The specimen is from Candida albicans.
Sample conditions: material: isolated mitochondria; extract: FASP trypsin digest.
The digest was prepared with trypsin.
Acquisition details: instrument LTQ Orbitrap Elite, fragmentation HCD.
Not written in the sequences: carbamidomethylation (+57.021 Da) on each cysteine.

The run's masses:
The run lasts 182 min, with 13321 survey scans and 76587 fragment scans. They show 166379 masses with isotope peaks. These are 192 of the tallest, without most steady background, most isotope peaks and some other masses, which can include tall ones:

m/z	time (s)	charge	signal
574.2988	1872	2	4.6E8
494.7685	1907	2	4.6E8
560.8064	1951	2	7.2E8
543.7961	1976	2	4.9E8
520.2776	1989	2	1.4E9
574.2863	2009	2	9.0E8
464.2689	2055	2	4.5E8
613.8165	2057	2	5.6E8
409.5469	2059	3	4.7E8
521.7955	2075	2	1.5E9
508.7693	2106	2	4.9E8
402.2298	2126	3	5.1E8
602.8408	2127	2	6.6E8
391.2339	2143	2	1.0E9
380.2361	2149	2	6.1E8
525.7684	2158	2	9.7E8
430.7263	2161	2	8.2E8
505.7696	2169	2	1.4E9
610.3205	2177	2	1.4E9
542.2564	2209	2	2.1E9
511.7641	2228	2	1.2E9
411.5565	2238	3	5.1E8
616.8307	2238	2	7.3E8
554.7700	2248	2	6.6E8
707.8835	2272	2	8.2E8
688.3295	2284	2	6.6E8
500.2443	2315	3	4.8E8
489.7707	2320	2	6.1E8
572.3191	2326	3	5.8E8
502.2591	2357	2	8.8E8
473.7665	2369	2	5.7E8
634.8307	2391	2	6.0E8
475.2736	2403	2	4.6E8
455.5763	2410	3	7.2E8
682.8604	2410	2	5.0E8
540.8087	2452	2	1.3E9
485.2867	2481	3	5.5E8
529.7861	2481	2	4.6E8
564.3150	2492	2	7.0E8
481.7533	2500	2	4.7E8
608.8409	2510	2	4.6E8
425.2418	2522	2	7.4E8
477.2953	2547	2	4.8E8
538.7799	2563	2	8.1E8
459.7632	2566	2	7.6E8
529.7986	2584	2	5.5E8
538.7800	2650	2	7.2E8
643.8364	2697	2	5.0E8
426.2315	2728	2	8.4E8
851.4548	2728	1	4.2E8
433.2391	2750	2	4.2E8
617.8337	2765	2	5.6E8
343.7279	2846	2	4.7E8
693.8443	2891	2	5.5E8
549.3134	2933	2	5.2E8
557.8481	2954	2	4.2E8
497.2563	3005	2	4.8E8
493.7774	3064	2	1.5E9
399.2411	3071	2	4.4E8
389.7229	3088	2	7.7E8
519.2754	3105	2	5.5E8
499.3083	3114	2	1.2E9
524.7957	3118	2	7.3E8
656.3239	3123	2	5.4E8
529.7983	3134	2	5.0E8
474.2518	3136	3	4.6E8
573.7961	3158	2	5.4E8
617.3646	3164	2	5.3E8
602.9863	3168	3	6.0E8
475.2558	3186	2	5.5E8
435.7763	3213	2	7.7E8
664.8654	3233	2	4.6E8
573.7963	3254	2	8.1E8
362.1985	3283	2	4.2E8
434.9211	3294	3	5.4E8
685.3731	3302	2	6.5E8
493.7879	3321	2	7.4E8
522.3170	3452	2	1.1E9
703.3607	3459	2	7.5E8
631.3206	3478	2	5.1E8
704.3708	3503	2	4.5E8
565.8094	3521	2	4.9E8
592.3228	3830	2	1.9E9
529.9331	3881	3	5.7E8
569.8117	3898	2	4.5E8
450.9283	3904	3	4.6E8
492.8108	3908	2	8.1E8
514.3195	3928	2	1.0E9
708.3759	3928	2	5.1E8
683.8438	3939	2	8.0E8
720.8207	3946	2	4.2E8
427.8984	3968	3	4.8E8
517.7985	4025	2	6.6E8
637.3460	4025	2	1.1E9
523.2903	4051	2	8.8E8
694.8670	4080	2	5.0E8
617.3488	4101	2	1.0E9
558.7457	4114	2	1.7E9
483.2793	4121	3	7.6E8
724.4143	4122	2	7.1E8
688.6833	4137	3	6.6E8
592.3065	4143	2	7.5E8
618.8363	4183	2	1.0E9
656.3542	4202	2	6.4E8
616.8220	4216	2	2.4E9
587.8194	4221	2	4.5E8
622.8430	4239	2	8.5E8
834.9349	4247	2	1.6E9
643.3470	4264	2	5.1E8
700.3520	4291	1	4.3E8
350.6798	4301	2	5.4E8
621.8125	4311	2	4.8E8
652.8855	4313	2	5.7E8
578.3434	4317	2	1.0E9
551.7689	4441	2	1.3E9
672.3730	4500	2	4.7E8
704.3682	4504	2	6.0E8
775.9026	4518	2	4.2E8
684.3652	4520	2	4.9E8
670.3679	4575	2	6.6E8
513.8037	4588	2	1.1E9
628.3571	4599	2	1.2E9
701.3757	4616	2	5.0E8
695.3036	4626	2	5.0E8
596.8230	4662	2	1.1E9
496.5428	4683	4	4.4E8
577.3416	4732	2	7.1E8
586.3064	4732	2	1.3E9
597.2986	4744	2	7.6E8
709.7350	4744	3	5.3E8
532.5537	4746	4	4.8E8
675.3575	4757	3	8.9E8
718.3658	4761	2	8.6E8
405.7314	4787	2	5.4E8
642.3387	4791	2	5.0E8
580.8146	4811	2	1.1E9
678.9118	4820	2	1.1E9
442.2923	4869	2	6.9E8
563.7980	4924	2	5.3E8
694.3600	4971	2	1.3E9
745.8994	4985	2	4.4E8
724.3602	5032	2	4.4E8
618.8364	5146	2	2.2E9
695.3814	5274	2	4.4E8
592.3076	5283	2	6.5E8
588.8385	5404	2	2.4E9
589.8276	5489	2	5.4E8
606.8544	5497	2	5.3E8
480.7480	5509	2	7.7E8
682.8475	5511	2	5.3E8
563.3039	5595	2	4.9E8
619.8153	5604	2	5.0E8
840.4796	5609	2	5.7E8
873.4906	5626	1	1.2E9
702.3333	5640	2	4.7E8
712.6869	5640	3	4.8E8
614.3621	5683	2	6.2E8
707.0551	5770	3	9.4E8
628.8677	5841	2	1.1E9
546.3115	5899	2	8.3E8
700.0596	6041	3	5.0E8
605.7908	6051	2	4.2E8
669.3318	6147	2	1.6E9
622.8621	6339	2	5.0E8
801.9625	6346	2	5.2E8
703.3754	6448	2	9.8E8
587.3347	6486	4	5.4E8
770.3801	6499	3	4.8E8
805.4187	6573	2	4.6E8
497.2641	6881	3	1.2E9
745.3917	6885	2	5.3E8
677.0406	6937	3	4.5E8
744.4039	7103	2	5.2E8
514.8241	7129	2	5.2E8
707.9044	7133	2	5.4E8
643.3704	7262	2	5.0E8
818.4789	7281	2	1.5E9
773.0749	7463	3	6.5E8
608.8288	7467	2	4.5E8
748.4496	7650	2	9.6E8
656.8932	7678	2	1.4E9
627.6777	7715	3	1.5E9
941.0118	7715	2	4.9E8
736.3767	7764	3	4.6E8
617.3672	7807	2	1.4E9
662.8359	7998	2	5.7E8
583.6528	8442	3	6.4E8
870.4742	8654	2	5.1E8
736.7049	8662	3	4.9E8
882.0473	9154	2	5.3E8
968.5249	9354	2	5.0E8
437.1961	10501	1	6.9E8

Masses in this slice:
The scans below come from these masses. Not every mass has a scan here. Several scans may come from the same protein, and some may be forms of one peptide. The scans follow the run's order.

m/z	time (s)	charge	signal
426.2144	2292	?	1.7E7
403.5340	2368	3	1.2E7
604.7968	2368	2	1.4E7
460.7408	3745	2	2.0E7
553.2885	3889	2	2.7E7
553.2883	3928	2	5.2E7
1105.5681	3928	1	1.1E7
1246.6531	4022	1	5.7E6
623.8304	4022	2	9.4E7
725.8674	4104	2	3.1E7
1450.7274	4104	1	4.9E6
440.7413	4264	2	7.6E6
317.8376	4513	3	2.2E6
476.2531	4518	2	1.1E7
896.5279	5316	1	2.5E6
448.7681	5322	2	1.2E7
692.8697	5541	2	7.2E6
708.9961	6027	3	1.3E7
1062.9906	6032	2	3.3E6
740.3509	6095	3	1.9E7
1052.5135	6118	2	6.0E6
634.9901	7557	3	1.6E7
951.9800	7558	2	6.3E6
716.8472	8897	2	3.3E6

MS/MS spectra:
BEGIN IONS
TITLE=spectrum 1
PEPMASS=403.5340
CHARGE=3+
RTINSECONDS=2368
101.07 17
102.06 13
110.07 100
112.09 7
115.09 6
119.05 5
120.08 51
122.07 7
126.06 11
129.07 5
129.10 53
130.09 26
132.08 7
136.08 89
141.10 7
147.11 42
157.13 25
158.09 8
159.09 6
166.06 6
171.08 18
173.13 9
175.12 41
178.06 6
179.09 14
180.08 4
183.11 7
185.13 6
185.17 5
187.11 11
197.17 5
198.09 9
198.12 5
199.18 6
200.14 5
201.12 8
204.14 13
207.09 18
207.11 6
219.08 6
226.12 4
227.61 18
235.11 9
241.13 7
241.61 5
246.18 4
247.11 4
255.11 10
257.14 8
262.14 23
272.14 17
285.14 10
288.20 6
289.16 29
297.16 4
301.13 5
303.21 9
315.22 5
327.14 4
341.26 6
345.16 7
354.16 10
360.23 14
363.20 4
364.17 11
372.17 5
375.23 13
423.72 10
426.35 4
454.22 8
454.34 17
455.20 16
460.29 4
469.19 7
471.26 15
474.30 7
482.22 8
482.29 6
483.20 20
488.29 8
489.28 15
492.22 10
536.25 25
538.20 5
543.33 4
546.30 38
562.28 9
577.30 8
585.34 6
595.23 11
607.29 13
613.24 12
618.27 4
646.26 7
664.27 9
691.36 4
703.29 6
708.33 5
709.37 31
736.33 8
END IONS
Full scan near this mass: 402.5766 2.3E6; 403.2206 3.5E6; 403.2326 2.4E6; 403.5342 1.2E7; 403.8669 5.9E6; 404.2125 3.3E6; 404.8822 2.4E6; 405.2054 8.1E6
Assignments: [(175.12, "y1"), (289.16, "y2"), (489.28, "y4"), (546.30, "y5"), (709.37, "y6"), (423.72, "y7++"), (158.09, "y1-NH3"), (272.14, "y2-NH3"), (691.36, "y6-H2O"), (198.09, "b2-H2O"), (345.16, "b3-H2O"), (482.22, "b4-H2O"), (483.20, "b4-NH3"), (241.61, "b4-H2O++"), (646.26, "b5-NH3"), (703.29, "b6-NH3"), (101.07, "a1"), (173.13, "internal-SL-CO"), (183.11, "internal-SL-H2O"), (201.12, "internal-SL"), (207.11, "internal-SF-CO"), (235.11, "internal-SF"), (257.14, "internal-FH-CO"), (285.14, "internal-FH"), (301.13, "internal-HY"), (354.16, "internal-SFH-H2O"), (372.17, "internal-SFH"), (110.07, "Imm-H"), (112.09, "Imm-R-NH3"), (120.08, "Imm-F"), (136.08, "Imm-Y")]
Best hit: QSFHYGSLNR (99%)

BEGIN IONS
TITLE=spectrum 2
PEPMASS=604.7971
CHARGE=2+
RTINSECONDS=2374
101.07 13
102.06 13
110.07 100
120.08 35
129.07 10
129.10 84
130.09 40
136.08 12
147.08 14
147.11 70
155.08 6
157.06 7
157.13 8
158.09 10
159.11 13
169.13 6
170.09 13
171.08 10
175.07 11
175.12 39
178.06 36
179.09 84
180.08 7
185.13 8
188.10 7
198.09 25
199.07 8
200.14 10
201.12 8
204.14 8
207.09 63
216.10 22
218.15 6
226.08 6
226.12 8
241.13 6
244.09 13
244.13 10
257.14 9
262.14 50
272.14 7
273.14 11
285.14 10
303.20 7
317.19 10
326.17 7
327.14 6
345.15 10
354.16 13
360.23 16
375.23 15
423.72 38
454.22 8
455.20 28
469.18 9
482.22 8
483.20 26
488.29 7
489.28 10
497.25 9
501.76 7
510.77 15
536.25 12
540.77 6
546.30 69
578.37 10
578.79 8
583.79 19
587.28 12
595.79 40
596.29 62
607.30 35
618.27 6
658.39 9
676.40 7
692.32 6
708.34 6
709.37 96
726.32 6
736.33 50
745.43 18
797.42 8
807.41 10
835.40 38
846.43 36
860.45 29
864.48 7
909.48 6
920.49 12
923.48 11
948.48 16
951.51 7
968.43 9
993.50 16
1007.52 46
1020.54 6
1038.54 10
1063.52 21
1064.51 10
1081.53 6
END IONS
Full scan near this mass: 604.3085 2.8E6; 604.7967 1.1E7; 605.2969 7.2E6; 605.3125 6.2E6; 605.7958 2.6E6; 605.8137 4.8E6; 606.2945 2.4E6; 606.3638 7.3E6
The same neutral mass as scan 1, at another charge and at about the same time. Recurring here: that scan's y1, y4, y5, y6 and y7++.
Assignments: [(175.12, "y1"), (489.28, "y4"), (546.30, "y5"), (709.37, "y6"), (846.43, "y7"), (423.72, "y7++"), (993.50, "y8"), (497.25, "y8++"), (540.77, "y9++"), (216.10, "b2"), (158.09, "y1-NH3"), (272.14, "y2-NH3"), (198.09, "b2-H2O"), (199.07, "b2-NH3"), (482.22, "b4-H2O"), (483.20, "b4-NH3"), (101.07, "a1"), (188.10, "a2"), (595.79, "parent-H2O++"), (596.29, "parent-NH3++"), (110.07, "Imm-H"), (120.08, "Imm-F"), (136.08, "Imm-Y")]
Best hit: QSFHYGSLNR (99%)
Probably co-isolated: TRYDAEVLDK (2+, m/z 605.31): y1 147.11, y2 262.14, y3 375.23, b4 536.25, b6 736.33, b7 835.40, b8 948.48, b9 1063.52

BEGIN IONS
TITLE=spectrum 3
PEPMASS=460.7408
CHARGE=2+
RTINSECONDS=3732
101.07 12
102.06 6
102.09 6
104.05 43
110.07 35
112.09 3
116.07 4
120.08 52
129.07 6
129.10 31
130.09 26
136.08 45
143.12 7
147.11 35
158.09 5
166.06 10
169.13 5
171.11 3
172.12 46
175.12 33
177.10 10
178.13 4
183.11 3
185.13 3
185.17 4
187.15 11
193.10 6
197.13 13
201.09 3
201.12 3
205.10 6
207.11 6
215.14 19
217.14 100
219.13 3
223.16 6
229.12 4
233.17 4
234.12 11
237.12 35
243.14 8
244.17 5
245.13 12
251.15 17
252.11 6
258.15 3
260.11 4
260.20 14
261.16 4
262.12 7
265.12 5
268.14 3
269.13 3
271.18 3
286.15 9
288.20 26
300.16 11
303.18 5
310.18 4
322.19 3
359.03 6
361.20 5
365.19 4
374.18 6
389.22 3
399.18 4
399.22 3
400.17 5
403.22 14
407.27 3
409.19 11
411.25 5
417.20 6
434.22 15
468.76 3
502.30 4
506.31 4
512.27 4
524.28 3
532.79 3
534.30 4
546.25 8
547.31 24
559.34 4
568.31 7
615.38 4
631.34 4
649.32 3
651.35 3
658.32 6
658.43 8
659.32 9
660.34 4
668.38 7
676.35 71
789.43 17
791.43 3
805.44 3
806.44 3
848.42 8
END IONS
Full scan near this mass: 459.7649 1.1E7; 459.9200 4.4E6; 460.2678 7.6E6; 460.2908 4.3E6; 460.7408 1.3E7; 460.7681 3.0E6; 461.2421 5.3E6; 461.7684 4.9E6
Assignments: [(175.12, "y1"), (303.18, "y2"), (434.22, "y3"), (547.31, "y4"), (676.35, "y5"), (789.43, "y6"), (245.13, "b2"), (374.18, "b3"), (158.09, "y1-NH3"), (286.15, "y2-NH3"), (417.20, "y3-NH3"), (659.32, "y5-NH3"), (217.14, "a2"), (101.07, "Imm-Q"), (102.06, "Imm-E"), (104.05, "Imm-M"), (112.09, "Imm-R-NH3")]
Best hit: MIEIMQR (99%)
Probably co-isolated: LHNFFIK (2+, m/z 459.77): y1 147.11, b2 251.15, y2 260.20, y3 407.27, b4 512.27, y5 668.38, y6 805.44

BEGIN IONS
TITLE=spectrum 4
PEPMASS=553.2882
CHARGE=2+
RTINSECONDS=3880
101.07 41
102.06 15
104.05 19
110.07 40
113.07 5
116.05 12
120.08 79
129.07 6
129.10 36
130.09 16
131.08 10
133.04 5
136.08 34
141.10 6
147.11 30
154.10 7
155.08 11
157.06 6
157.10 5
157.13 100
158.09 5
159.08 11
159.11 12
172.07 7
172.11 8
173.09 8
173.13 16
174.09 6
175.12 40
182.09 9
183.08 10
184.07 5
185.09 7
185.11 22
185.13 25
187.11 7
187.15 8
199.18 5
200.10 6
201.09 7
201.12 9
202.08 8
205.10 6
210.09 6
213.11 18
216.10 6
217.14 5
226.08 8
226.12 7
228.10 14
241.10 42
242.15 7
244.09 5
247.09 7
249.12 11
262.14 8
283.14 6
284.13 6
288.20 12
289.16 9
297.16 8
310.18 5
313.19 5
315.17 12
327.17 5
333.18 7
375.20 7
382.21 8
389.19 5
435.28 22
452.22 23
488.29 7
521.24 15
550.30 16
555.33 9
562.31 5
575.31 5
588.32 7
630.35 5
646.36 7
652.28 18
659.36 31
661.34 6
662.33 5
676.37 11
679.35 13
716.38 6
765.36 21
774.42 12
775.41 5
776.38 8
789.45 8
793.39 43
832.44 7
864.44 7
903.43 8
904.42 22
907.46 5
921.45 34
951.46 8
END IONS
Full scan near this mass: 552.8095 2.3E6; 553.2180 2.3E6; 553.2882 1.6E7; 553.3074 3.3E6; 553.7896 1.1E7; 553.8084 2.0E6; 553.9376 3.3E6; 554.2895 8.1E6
Assignments: [(175.12, "y1"), (288.20, "y2"), (435.28, "y3"), (550.30, "y4"), (679.35, "y5"), (793.39, "y6"), (921.45, "y7"), (185.13, "b2"), (313.19, "b3"), (158.09, "y1-NH3"), (903.43, "y7-H2O"), (904.42, "y7-NH3"), (452.22, "y7-H2O++"), (157.13, "a2"), (101.07, "Imm-Q"), (102.06, "Imm-E"), (120.08, "Imm-F")]
Best hit: AIQNEDFLR (99%)
Probably co-isolated: NSLITSLGGNK (2+, m/z 552.31): y1 147.11, b2 202.08, b3 315.17, y4 375.20, y5 488.29, y7 676.37, y8 789.45

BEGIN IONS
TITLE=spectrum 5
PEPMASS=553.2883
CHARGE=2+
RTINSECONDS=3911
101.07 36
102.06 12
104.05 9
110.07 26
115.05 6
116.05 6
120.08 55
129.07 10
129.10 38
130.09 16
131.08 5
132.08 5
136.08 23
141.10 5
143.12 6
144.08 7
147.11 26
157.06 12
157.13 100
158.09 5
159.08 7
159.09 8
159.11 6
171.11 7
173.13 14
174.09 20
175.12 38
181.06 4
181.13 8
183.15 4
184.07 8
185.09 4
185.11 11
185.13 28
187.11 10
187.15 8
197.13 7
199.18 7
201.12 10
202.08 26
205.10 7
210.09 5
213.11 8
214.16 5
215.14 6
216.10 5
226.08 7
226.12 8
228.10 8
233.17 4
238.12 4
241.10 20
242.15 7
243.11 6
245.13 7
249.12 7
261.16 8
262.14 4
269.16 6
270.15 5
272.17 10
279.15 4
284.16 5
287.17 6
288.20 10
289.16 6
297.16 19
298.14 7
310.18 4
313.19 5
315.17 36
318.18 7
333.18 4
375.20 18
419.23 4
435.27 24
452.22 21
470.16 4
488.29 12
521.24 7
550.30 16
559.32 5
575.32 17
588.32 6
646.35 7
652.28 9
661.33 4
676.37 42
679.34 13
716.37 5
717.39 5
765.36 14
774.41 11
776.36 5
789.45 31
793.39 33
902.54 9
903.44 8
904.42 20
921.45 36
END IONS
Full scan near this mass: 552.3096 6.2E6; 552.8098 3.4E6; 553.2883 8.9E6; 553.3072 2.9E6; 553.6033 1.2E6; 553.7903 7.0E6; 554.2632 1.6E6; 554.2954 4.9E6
The same precursor as scan 4. The peaks in common include that scan's b3, y1, y2, y3, y4, y5, y6 and y7.
Assignments: [(175.12, "y1"), (288.20, "y2"), (435.27, "y3"), (550.30, "y4"), (679.34, "y5"), (793.39, "y6"), (921.45, "y7"), (185.13, "b2"), (313.19, "b3"), (158.09, "y1-NH3"), (661.33, "y5-H2O"), (776.36, "y6-NH3"), (903.44, "y7-H2O"), (904.42, "y7-NH3"), (452.22, "y7-H2O++"), (157.13, "a2"), (101.07, "Imm-Q"), (102.06, "Imm-E"), (120.08, "Imm-F")]
Best hit: AIQNEDFLR (99%)
Probably co-isolated: NSLITSLGGNK (2+, m/z 552.31): y1 147.11, b2 202.08, y2 261.16, b3 315.17, y3 318.18, y4 375.20, y5 488.29, y6 575.32, y7 676.37, y8 789.45, y9 902.54

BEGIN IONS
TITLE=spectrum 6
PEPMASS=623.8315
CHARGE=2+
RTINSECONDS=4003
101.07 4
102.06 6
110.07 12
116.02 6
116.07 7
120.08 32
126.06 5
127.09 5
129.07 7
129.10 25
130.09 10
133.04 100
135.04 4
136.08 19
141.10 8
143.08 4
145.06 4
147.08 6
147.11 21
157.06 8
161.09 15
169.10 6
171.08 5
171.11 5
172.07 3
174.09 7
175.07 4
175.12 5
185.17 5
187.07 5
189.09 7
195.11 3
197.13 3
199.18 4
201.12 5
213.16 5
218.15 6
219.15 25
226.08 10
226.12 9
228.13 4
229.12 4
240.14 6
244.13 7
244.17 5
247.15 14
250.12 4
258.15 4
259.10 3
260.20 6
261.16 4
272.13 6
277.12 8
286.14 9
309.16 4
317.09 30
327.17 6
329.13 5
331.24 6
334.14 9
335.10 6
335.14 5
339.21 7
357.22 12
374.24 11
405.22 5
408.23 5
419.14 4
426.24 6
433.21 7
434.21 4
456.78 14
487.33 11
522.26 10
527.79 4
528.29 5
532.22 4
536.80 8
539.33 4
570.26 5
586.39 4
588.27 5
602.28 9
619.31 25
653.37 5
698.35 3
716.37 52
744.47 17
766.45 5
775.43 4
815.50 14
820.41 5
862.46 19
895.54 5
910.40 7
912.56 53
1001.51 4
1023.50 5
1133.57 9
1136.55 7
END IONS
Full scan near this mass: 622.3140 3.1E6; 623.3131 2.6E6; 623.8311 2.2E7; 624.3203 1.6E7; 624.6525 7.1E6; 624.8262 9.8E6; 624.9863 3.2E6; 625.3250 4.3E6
Assignments: [(147.11, "y1"), (260.20, "y2"), (374.24, "y3"), (487.33, "y4"), (586.39, "y5"), (744.47, "y7"), (815.50, "y8"), (912.56, "y9"), (456.78, "y9++"), (536.80, "y10++"), (175.07, "b2"), (335.10, "b3"), (129.10, "y1-H2O"), (130.09, "y1-NH3"), (357.22, "y3-NH3"), (895.54, "y9-NH3"), (527.79, "y10-H2O++"), (157.06, "b2-H2O"), (317.09, "b3-H2O"), (147.08, "a2"), (226.12, "internal-PAG"), (240.14, "internal-GTV-H2O"), (258.15, "internal-GTV"), (327.17, "internal-PAGT"), (329.13, "internal-CPA"), (426.24, "internal-PAGTV"), (539.33, "internal-PAGTVL"), (133.04, "Imm-C(cam)"), (528.29, "y10-H2O++ M+1")]
Best hit: SSCPAGTVLNLK (99%)

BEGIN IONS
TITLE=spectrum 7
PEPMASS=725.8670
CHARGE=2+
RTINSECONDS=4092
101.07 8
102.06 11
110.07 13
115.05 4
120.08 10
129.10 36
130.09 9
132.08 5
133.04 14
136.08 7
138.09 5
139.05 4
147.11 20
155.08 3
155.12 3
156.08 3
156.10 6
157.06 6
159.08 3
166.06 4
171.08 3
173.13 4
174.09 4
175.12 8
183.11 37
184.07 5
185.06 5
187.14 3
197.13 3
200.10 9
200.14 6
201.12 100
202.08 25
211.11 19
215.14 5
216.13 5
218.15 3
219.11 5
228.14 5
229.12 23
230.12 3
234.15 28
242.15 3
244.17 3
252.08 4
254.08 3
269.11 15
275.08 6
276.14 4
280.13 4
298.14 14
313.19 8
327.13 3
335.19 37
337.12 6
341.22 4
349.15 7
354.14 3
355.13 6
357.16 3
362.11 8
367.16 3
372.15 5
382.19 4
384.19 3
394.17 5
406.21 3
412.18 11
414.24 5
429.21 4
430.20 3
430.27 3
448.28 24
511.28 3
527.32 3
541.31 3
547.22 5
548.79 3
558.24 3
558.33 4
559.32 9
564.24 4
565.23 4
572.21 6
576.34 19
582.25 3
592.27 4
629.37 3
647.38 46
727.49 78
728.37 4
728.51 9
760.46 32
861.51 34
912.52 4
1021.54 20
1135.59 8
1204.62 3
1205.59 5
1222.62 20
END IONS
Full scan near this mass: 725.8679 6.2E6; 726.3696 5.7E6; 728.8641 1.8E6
Assignments: [(147.11, "y1"), (234.15, "y2"), (335.19, "y3"), (448.28, "y4"), (576.34, "y5"), (647.38, "y6"), (760.46, "y7"), (861.51, "y8"), (1021.54, "y9"), (511.28, "y9++"), (1135.59, "y10"), (1222.62, "y11"), (229.12, "b2"), (430.20, "b4"), (129.10, "y1-H2O"), (130.09, "y1-NH3"), (216.13, "y2-H2O"), (430.27, "y4-H2O"), (558.33, "y5-H2O"), (559.32, "y5-NH3"), (629.37, "y6-H2O"), (1205.59, "y11-NH3"), (211.11, "b2-H2O"), (298.14, "b3-H2O"), (412.18, "b4-H2O"), (572.21, "b5-H2O"), (102.06, "a1"), (201.12, "a2"), (174.09, "internal-SN-CO"), (184.07, "internal-SN-H2O"), (187.14, "internal-TL-CO"), (197.13, "internal-TL-H2O"), (200.10, "internal-AQ"), (202.08, "internal-SN"), (215.14, "internal-TL"), (242.15, "internal-QL"), (275.08, "internal-NC"), (313.19, "internal-LAQ"), (362.11, "internal-SNC"), (414.24, "internal-TLAQ"), (101.07, "Imm-Q"), (133.04, "Imm-C(cam)")]
Best hit: EVSNCTLAQLTSK (99%)

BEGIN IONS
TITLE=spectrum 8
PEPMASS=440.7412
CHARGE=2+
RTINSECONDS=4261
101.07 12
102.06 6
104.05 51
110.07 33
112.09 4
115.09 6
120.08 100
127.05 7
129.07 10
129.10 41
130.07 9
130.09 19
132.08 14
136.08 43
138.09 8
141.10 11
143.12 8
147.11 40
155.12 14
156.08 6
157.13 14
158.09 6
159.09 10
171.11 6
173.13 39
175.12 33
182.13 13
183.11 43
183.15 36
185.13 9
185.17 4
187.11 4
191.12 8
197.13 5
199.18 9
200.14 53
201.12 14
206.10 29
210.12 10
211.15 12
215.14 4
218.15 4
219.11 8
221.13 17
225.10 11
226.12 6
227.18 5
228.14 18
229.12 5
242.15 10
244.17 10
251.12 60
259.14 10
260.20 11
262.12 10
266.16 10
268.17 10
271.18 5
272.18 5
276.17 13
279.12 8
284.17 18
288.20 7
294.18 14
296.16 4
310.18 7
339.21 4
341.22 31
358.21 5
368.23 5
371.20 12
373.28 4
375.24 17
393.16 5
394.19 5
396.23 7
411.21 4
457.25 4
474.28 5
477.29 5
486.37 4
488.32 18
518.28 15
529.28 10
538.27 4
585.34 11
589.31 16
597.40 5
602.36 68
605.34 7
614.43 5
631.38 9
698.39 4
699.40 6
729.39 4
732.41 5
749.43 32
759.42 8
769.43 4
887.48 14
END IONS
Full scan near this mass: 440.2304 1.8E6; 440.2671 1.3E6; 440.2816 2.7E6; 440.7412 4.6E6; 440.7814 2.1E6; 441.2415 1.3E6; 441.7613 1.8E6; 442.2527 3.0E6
Assignments: [(175.12, "y1"), (276.17, "y2"), (375.24, "y3"), (488.32, "y4"), (602.36, "y5"), (749.43, "y6"), (279.12, "b2"), (393.16, "b3"), (158.09, "y1-NH3"), (259.14, "y2-NH3"), (358.21, "y3-NH3"), (585.34, "y5-NH3"), (732.41, "y6-NH3"), (251.12, "a2"), (104.05, "Imm-M"), (112.09, "Imm-R-NH3"), (120.08, "Imm-F")]
Best hit: MFNLVTR (99%)

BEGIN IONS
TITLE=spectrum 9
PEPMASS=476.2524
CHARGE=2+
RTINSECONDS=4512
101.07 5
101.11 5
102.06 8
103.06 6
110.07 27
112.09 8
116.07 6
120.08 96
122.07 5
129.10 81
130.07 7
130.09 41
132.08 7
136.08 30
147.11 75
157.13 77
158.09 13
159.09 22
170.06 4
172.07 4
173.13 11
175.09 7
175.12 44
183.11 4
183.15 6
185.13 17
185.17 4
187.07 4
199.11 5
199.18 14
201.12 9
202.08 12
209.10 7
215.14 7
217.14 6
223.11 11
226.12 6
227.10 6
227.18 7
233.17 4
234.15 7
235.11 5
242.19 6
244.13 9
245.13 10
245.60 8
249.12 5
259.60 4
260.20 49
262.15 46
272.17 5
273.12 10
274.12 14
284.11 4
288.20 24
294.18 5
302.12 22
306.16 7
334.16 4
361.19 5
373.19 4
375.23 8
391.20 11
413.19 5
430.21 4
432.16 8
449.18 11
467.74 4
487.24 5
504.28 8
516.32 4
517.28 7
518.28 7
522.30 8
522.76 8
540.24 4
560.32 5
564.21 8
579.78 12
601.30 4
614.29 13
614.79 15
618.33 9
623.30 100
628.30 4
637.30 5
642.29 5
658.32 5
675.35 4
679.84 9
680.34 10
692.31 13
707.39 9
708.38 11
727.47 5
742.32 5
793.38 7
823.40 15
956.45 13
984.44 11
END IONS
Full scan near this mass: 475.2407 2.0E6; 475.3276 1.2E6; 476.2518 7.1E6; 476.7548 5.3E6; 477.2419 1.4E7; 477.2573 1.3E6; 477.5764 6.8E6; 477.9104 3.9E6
Assignments: [(147.11, "y1"), (260.20, "y2"), (375.23, "y3"), (522.30, "y4"), (708.38, "y5"), (823.40, "y6"), (244.13, "b2"), (430.21, "b3"), (692.31, "b5"), (129.10, "y1-H2O"), (130.09, "y1-NH3"), (242.19, "y2-H2O"), (504.28, "y4-H2O"), (226.12, "b2-H2O"), (227.10, "b2-NH3"), (413.19, "b3-NH3"), (101.11, "a1"), (467.74, "parent-NH3++"), (449.18, "internal-DWF"), (564.21, "internal-DWFD"), (120.08, "Imm-F"), (159.09, "Imm-W")]
Best hit: KDWFDIK (99%)

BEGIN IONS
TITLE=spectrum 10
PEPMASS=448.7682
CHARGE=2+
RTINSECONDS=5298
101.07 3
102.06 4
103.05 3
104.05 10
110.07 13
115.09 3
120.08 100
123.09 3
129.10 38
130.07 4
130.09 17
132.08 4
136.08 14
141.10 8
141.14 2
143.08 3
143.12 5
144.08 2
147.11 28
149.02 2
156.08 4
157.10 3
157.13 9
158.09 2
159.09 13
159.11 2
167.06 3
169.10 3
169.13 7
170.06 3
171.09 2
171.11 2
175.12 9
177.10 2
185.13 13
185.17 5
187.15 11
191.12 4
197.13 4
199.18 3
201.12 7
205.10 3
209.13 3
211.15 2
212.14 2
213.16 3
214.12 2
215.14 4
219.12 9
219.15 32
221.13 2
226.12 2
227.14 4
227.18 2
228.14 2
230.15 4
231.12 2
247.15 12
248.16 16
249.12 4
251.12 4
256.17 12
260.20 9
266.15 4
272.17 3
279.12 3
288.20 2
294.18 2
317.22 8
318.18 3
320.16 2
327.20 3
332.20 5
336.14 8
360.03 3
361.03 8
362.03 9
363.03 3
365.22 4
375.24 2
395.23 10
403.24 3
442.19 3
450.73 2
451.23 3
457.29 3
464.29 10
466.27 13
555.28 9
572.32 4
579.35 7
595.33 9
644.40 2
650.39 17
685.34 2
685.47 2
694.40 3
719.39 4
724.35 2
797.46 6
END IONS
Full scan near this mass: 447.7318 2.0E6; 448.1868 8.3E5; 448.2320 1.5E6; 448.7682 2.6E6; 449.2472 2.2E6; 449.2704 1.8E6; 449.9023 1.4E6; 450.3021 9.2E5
Assignments: [(147.11, "y1"), (248.16, "y2"), (395.23, "y3"), (466.27, "y4"), (579.35, "y5"), (650.39, "y6"), (797.46, "y7"), (247.15, "b2"), (318.18, "b3"), (129.10, "y1-H2O"), (130.09, "y1-NH3"), (230.15, "y2-H2O"), (219.15, "a2"), (256.17, "internal-AIA"), (320.16, "internal-AFT"), (332.20, "internal-FAI"), (403.24, "internal-FAIA"), (120.08, "Imm-F")]
Best hit: VFAIAFTK (99%)

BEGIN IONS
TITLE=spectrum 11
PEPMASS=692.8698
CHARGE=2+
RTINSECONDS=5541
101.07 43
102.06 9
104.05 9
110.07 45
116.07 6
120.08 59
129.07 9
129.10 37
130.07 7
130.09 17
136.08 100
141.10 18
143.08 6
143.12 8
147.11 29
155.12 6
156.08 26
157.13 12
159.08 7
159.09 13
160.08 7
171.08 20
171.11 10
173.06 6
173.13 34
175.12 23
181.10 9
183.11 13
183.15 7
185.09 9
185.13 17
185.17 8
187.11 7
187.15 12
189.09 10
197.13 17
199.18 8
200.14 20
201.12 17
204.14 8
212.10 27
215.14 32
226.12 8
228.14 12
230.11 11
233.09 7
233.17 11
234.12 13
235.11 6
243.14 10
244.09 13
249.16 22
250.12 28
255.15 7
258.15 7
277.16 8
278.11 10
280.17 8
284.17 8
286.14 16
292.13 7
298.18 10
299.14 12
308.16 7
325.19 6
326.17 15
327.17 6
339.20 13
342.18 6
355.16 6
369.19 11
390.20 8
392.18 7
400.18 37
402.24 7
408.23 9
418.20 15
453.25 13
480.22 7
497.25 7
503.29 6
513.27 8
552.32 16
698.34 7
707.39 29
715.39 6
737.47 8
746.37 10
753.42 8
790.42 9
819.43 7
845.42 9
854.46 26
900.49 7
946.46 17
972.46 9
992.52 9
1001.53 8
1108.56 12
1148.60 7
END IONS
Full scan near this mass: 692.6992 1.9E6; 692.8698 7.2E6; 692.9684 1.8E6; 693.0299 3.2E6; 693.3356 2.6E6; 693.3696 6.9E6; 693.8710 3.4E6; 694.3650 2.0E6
Assignments: [(156.08, "y1"), (255.15, "y2"), (369.19, "y3"), (497.25, "y4"), (707.39, "y6"), (854.46, "y7"), (189.09, "b2"), (418.20, "b4"), (480.22, "y4-NH3"), (171.08, "b2-H2O"), (299.14, "b3-H2O"), (400.18, "b4-H2O"), (513.27, "b5-H2O"), (390.20, "a4"), (339.20, "internal-PLQ"), (342.18, "internal-QNV"), (453.25, "internal-PLQN"), (552.32, "internal-PLQNV"), (101.07, "Imm-Q"), (110.07, "Imm-H"), (120.08, "Imm-F")]
Best hit: STQTIFPLQNVH (99%)

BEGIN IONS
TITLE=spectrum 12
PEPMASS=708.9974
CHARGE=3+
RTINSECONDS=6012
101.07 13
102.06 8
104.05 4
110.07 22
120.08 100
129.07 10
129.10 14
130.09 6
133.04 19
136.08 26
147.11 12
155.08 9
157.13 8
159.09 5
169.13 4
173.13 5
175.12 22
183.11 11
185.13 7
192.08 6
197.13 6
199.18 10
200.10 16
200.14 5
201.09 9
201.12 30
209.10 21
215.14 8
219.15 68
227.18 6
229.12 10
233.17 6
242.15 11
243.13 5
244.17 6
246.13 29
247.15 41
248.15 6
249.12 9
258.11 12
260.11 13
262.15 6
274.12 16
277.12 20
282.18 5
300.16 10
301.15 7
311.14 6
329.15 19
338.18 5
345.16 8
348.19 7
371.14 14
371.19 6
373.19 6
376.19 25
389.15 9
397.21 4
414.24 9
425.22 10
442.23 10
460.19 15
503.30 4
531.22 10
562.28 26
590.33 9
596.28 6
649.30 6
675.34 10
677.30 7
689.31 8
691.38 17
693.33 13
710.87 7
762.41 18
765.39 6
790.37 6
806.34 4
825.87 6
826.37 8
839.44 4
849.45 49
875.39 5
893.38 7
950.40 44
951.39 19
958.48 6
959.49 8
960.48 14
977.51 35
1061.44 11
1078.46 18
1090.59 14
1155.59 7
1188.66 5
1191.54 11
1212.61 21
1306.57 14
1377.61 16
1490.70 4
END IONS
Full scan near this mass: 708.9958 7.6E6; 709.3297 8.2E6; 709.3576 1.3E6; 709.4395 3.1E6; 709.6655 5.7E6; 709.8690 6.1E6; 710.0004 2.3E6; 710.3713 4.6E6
Assignments: [(175.12, "y1"), (338.18, "y2"), (425.22, "y3"), (562.28, "y4"), (677.30, "y5"), (893.38, "y7"), (950.40, "y8"), (1078.46, "y9"), (1191.54, "y10"), (596.28, "y10++"), (1306.57, "y11"), (1377.61, "y12"), (689.31, "y12++"), (1490.70, "y13"), (825.87, "y14++"), (875.39, "y15++"), (247.15, "b2"), (376.19, "b3"), (1061.44, "y9-NH3"), (531.22, "y9-NH3++"), (219.15, "a2"), (348.19, "a3"), (300.16, "internal-LAD"), (345.16, "internal-CLA"), (371.14, "internal-EVC-H2O"), (373.19, "internal-VCL"), (389.15, "internal-EVC"), (460.19, "internal-CLAD"), (101.07, "Imm-Q"), (102.06, "Imm-E"), (110.07, "Imm-H"), (120.08, "Imm-F"), (133.04, "Imm-C(cam)"), (136.08, "Imm-Y"), (826.37, "y14++ M+1")]
Best hit: VFEVCLADLQGSEDHSYR (99%)
Probably co-isolated: AGAELQSATSAAVSR (2+, m/z 709.87): b2 129.07, b3 200.10, y2 262.15, b4 329.15, b5 442.23, y5 503.30, y6 590.33, y7 691.38, y8 762.41, y9 849.45, y10 977.51, y11 1090.59

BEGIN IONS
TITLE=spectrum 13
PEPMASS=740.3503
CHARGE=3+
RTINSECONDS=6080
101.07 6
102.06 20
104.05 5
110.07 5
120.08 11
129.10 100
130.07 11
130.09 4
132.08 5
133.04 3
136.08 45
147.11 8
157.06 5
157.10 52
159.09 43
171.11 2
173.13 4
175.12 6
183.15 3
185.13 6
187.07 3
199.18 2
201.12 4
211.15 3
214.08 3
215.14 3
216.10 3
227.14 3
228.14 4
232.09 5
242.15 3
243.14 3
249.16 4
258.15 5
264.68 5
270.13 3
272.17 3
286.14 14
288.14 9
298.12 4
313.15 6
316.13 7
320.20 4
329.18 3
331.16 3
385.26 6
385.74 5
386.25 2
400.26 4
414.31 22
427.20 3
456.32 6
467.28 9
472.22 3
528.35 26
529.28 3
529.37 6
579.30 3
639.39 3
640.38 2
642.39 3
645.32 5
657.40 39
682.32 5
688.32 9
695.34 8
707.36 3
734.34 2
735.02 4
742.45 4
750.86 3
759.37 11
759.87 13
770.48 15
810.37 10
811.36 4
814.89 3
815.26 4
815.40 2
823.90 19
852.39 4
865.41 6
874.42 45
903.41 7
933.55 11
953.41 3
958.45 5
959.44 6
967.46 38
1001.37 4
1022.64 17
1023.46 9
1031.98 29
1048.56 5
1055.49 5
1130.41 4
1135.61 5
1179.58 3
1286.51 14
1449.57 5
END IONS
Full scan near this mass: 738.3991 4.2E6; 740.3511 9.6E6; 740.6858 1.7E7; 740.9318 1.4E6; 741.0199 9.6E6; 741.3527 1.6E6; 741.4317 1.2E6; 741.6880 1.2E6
Assignments: none made
Best hit: no reliable match

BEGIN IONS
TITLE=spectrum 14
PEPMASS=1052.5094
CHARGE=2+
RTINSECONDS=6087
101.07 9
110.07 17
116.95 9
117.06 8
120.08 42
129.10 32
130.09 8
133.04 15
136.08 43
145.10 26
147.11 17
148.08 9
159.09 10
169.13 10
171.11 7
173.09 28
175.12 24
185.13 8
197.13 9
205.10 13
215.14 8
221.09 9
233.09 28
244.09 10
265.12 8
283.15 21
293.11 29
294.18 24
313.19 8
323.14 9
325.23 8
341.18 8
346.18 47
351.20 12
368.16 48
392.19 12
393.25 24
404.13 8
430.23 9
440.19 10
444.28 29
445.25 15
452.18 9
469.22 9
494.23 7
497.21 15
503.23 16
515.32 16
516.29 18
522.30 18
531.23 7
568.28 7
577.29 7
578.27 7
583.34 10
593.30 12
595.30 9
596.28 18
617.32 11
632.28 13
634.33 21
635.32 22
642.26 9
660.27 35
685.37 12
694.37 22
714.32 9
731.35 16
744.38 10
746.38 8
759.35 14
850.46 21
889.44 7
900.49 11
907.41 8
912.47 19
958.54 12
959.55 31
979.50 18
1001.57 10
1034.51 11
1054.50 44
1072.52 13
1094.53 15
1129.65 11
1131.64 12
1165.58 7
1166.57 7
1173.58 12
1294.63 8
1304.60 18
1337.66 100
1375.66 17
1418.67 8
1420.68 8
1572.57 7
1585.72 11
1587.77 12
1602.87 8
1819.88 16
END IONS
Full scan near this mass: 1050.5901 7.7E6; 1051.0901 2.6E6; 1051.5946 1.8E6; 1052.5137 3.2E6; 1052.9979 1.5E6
Assignments: none made
Best hit: unassigned

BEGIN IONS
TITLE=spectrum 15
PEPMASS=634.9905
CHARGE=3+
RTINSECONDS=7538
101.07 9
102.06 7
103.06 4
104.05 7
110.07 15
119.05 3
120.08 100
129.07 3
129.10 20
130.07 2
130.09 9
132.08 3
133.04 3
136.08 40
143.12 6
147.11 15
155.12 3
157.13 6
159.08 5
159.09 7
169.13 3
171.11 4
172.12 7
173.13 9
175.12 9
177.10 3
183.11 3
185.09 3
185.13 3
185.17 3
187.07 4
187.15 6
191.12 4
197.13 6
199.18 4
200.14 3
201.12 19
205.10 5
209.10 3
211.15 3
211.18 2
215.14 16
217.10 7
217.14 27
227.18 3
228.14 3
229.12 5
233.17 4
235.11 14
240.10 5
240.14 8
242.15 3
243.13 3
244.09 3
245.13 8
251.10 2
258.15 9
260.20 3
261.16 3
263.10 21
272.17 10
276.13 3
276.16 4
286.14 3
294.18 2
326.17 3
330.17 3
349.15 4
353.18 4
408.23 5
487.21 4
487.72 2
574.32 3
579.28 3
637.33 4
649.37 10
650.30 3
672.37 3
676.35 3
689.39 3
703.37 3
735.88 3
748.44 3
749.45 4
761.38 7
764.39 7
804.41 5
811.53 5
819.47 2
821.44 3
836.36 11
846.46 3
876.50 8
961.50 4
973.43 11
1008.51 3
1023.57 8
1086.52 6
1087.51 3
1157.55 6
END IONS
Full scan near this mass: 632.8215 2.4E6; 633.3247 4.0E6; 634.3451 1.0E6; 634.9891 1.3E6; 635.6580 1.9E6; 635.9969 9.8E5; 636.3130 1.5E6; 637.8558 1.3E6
Assignments: [(147.11, "y1"), (276.16, "y2"), (650.30, "y6"), (836.36, "y8"), (973.43, "y9"), (487.21, "y9++"), (1086.52, "y10"), (1157.55, "y11"), (579.28, "y11++"), (735.88, "y14++"), (764.39, "y15++"), (263.10, "b2"), (129.10, "y1-H2O"), (130.09, "y1-NH3"), (258.15, "y2-H2O"), (130.07, "y2-NH3++"), (235.11, "a2"), (244.09, "internal-GEG"), (286.14, "internal-DLG"), (102.06, "Imm-E"), (110.07, "Imm-H"), (120.08, "Imm-F")]
Best hit: FDLGSLLALHGEGSTEEK (99%)

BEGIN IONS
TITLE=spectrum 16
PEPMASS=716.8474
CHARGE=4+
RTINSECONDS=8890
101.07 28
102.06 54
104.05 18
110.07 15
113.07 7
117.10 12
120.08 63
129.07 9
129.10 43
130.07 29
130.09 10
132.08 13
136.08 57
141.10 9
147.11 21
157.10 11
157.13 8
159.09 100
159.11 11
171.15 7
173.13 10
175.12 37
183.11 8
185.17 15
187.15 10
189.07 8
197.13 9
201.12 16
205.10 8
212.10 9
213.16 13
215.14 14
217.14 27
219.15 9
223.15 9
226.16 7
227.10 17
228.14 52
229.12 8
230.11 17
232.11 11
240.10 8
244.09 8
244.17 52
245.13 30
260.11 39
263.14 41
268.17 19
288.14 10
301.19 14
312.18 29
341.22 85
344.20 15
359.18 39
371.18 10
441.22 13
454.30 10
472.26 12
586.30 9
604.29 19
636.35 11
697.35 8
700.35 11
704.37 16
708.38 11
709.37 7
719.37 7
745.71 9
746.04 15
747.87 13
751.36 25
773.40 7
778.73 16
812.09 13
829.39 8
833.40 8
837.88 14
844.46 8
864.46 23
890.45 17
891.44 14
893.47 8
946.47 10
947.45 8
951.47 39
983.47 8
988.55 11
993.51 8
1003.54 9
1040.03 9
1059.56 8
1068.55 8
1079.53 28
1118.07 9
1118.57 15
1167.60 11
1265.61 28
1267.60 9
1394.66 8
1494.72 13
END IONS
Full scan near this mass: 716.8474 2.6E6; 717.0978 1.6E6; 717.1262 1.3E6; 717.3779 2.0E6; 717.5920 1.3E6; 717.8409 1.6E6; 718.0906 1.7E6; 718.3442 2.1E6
Assignments: [(147.11, "y1"), (244.17, "y2"), (704.37, "y6"), (890.45, "y7"), (1003.54, "y8"), (697.35, "b7"), (837.88, "b15++"), (129.10, "y1-H2O"), (130.09, "y1-NH3"), (226.16, "y2-H2O"), (586.30, "y9-H2O++"), (1267.60, "b12-H2O"), (102.06, "Imm-E"), (104.05, "Imm-M"), (136.08, "Imm-Y"), (159.09, "Imm-W")]
Best hit: KGDEPVAKEDSEYPEWLWTMLDPK picked at isotope +1 (90%)

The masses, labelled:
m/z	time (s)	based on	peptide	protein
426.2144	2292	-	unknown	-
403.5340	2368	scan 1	QSFHYGSLNR	SPC3
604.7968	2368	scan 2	QSFHYGSLNR	SPC3
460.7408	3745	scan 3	MIEIMQR	RPS1
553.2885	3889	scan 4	AIQNEDFLR	MRPL37
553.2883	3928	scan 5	AIQNEDFLR	MRPL37
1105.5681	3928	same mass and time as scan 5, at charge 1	AIQNEDFLR	MRPL37
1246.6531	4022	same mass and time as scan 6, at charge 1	SSCPAGTVLNLK	MRPL37
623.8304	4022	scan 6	SSCPAGTVLNLK	MRPL37
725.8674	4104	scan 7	EVSNCTLAQLTSK	RPS1
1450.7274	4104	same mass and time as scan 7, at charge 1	EVSNCTLAQLTSK	RPS1
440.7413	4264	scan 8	MFNLVTR	SPC3
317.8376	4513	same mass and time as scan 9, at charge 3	KDWFDIK	RPS1
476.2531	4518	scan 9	KDWFDIK	RPS1
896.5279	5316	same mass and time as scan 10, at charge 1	VFAIAFTK	RPS1
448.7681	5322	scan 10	VFAIAFTK	RPS1
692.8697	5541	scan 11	STQTIFPLQNVH	RPS1
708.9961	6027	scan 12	VFEVCLADLQGSEDHSYR	RPS1
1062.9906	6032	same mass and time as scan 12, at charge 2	VFEVCLADLQGSEDHSYR	RPS1
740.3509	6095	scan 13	unknown	-
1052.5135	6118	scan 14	unknown	-
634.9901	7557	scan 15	FDLGSLLALHGEGSTEEK	RPS1
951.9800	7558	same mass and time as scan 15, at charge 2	FDLGSLLALHGEGSTEEK	RPS1
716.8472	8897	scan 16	KGDEPVAKEDSEYPEWLWTMLDPK picked at isotope +1	MRPL37

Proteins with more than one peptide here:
- Scans 1, 2 and 8: 2 peptides of Signal peptidase subunit 3 (SPC3, Q5AL47). These scans cover residues 1-7 and 58-67 of its 192 residues.
- Scans 3, 7, 9, 10, 11, 12 and 15: 7 peptides of Small ribosomal subunit protein eS1 (RPS1, P40910). These scans cover residues 27-33, 65-82, 137-144, 168-187, 200-211 and 223-240 of its 256 residues.
- Scans 4, 5, 6 and 16: 3 peptides of Large ribosomal subunit protein mL54 (MRPL37, Q59VH8). These scans cover residues 46-57, 61-84 and 89-97 of its 120 residues.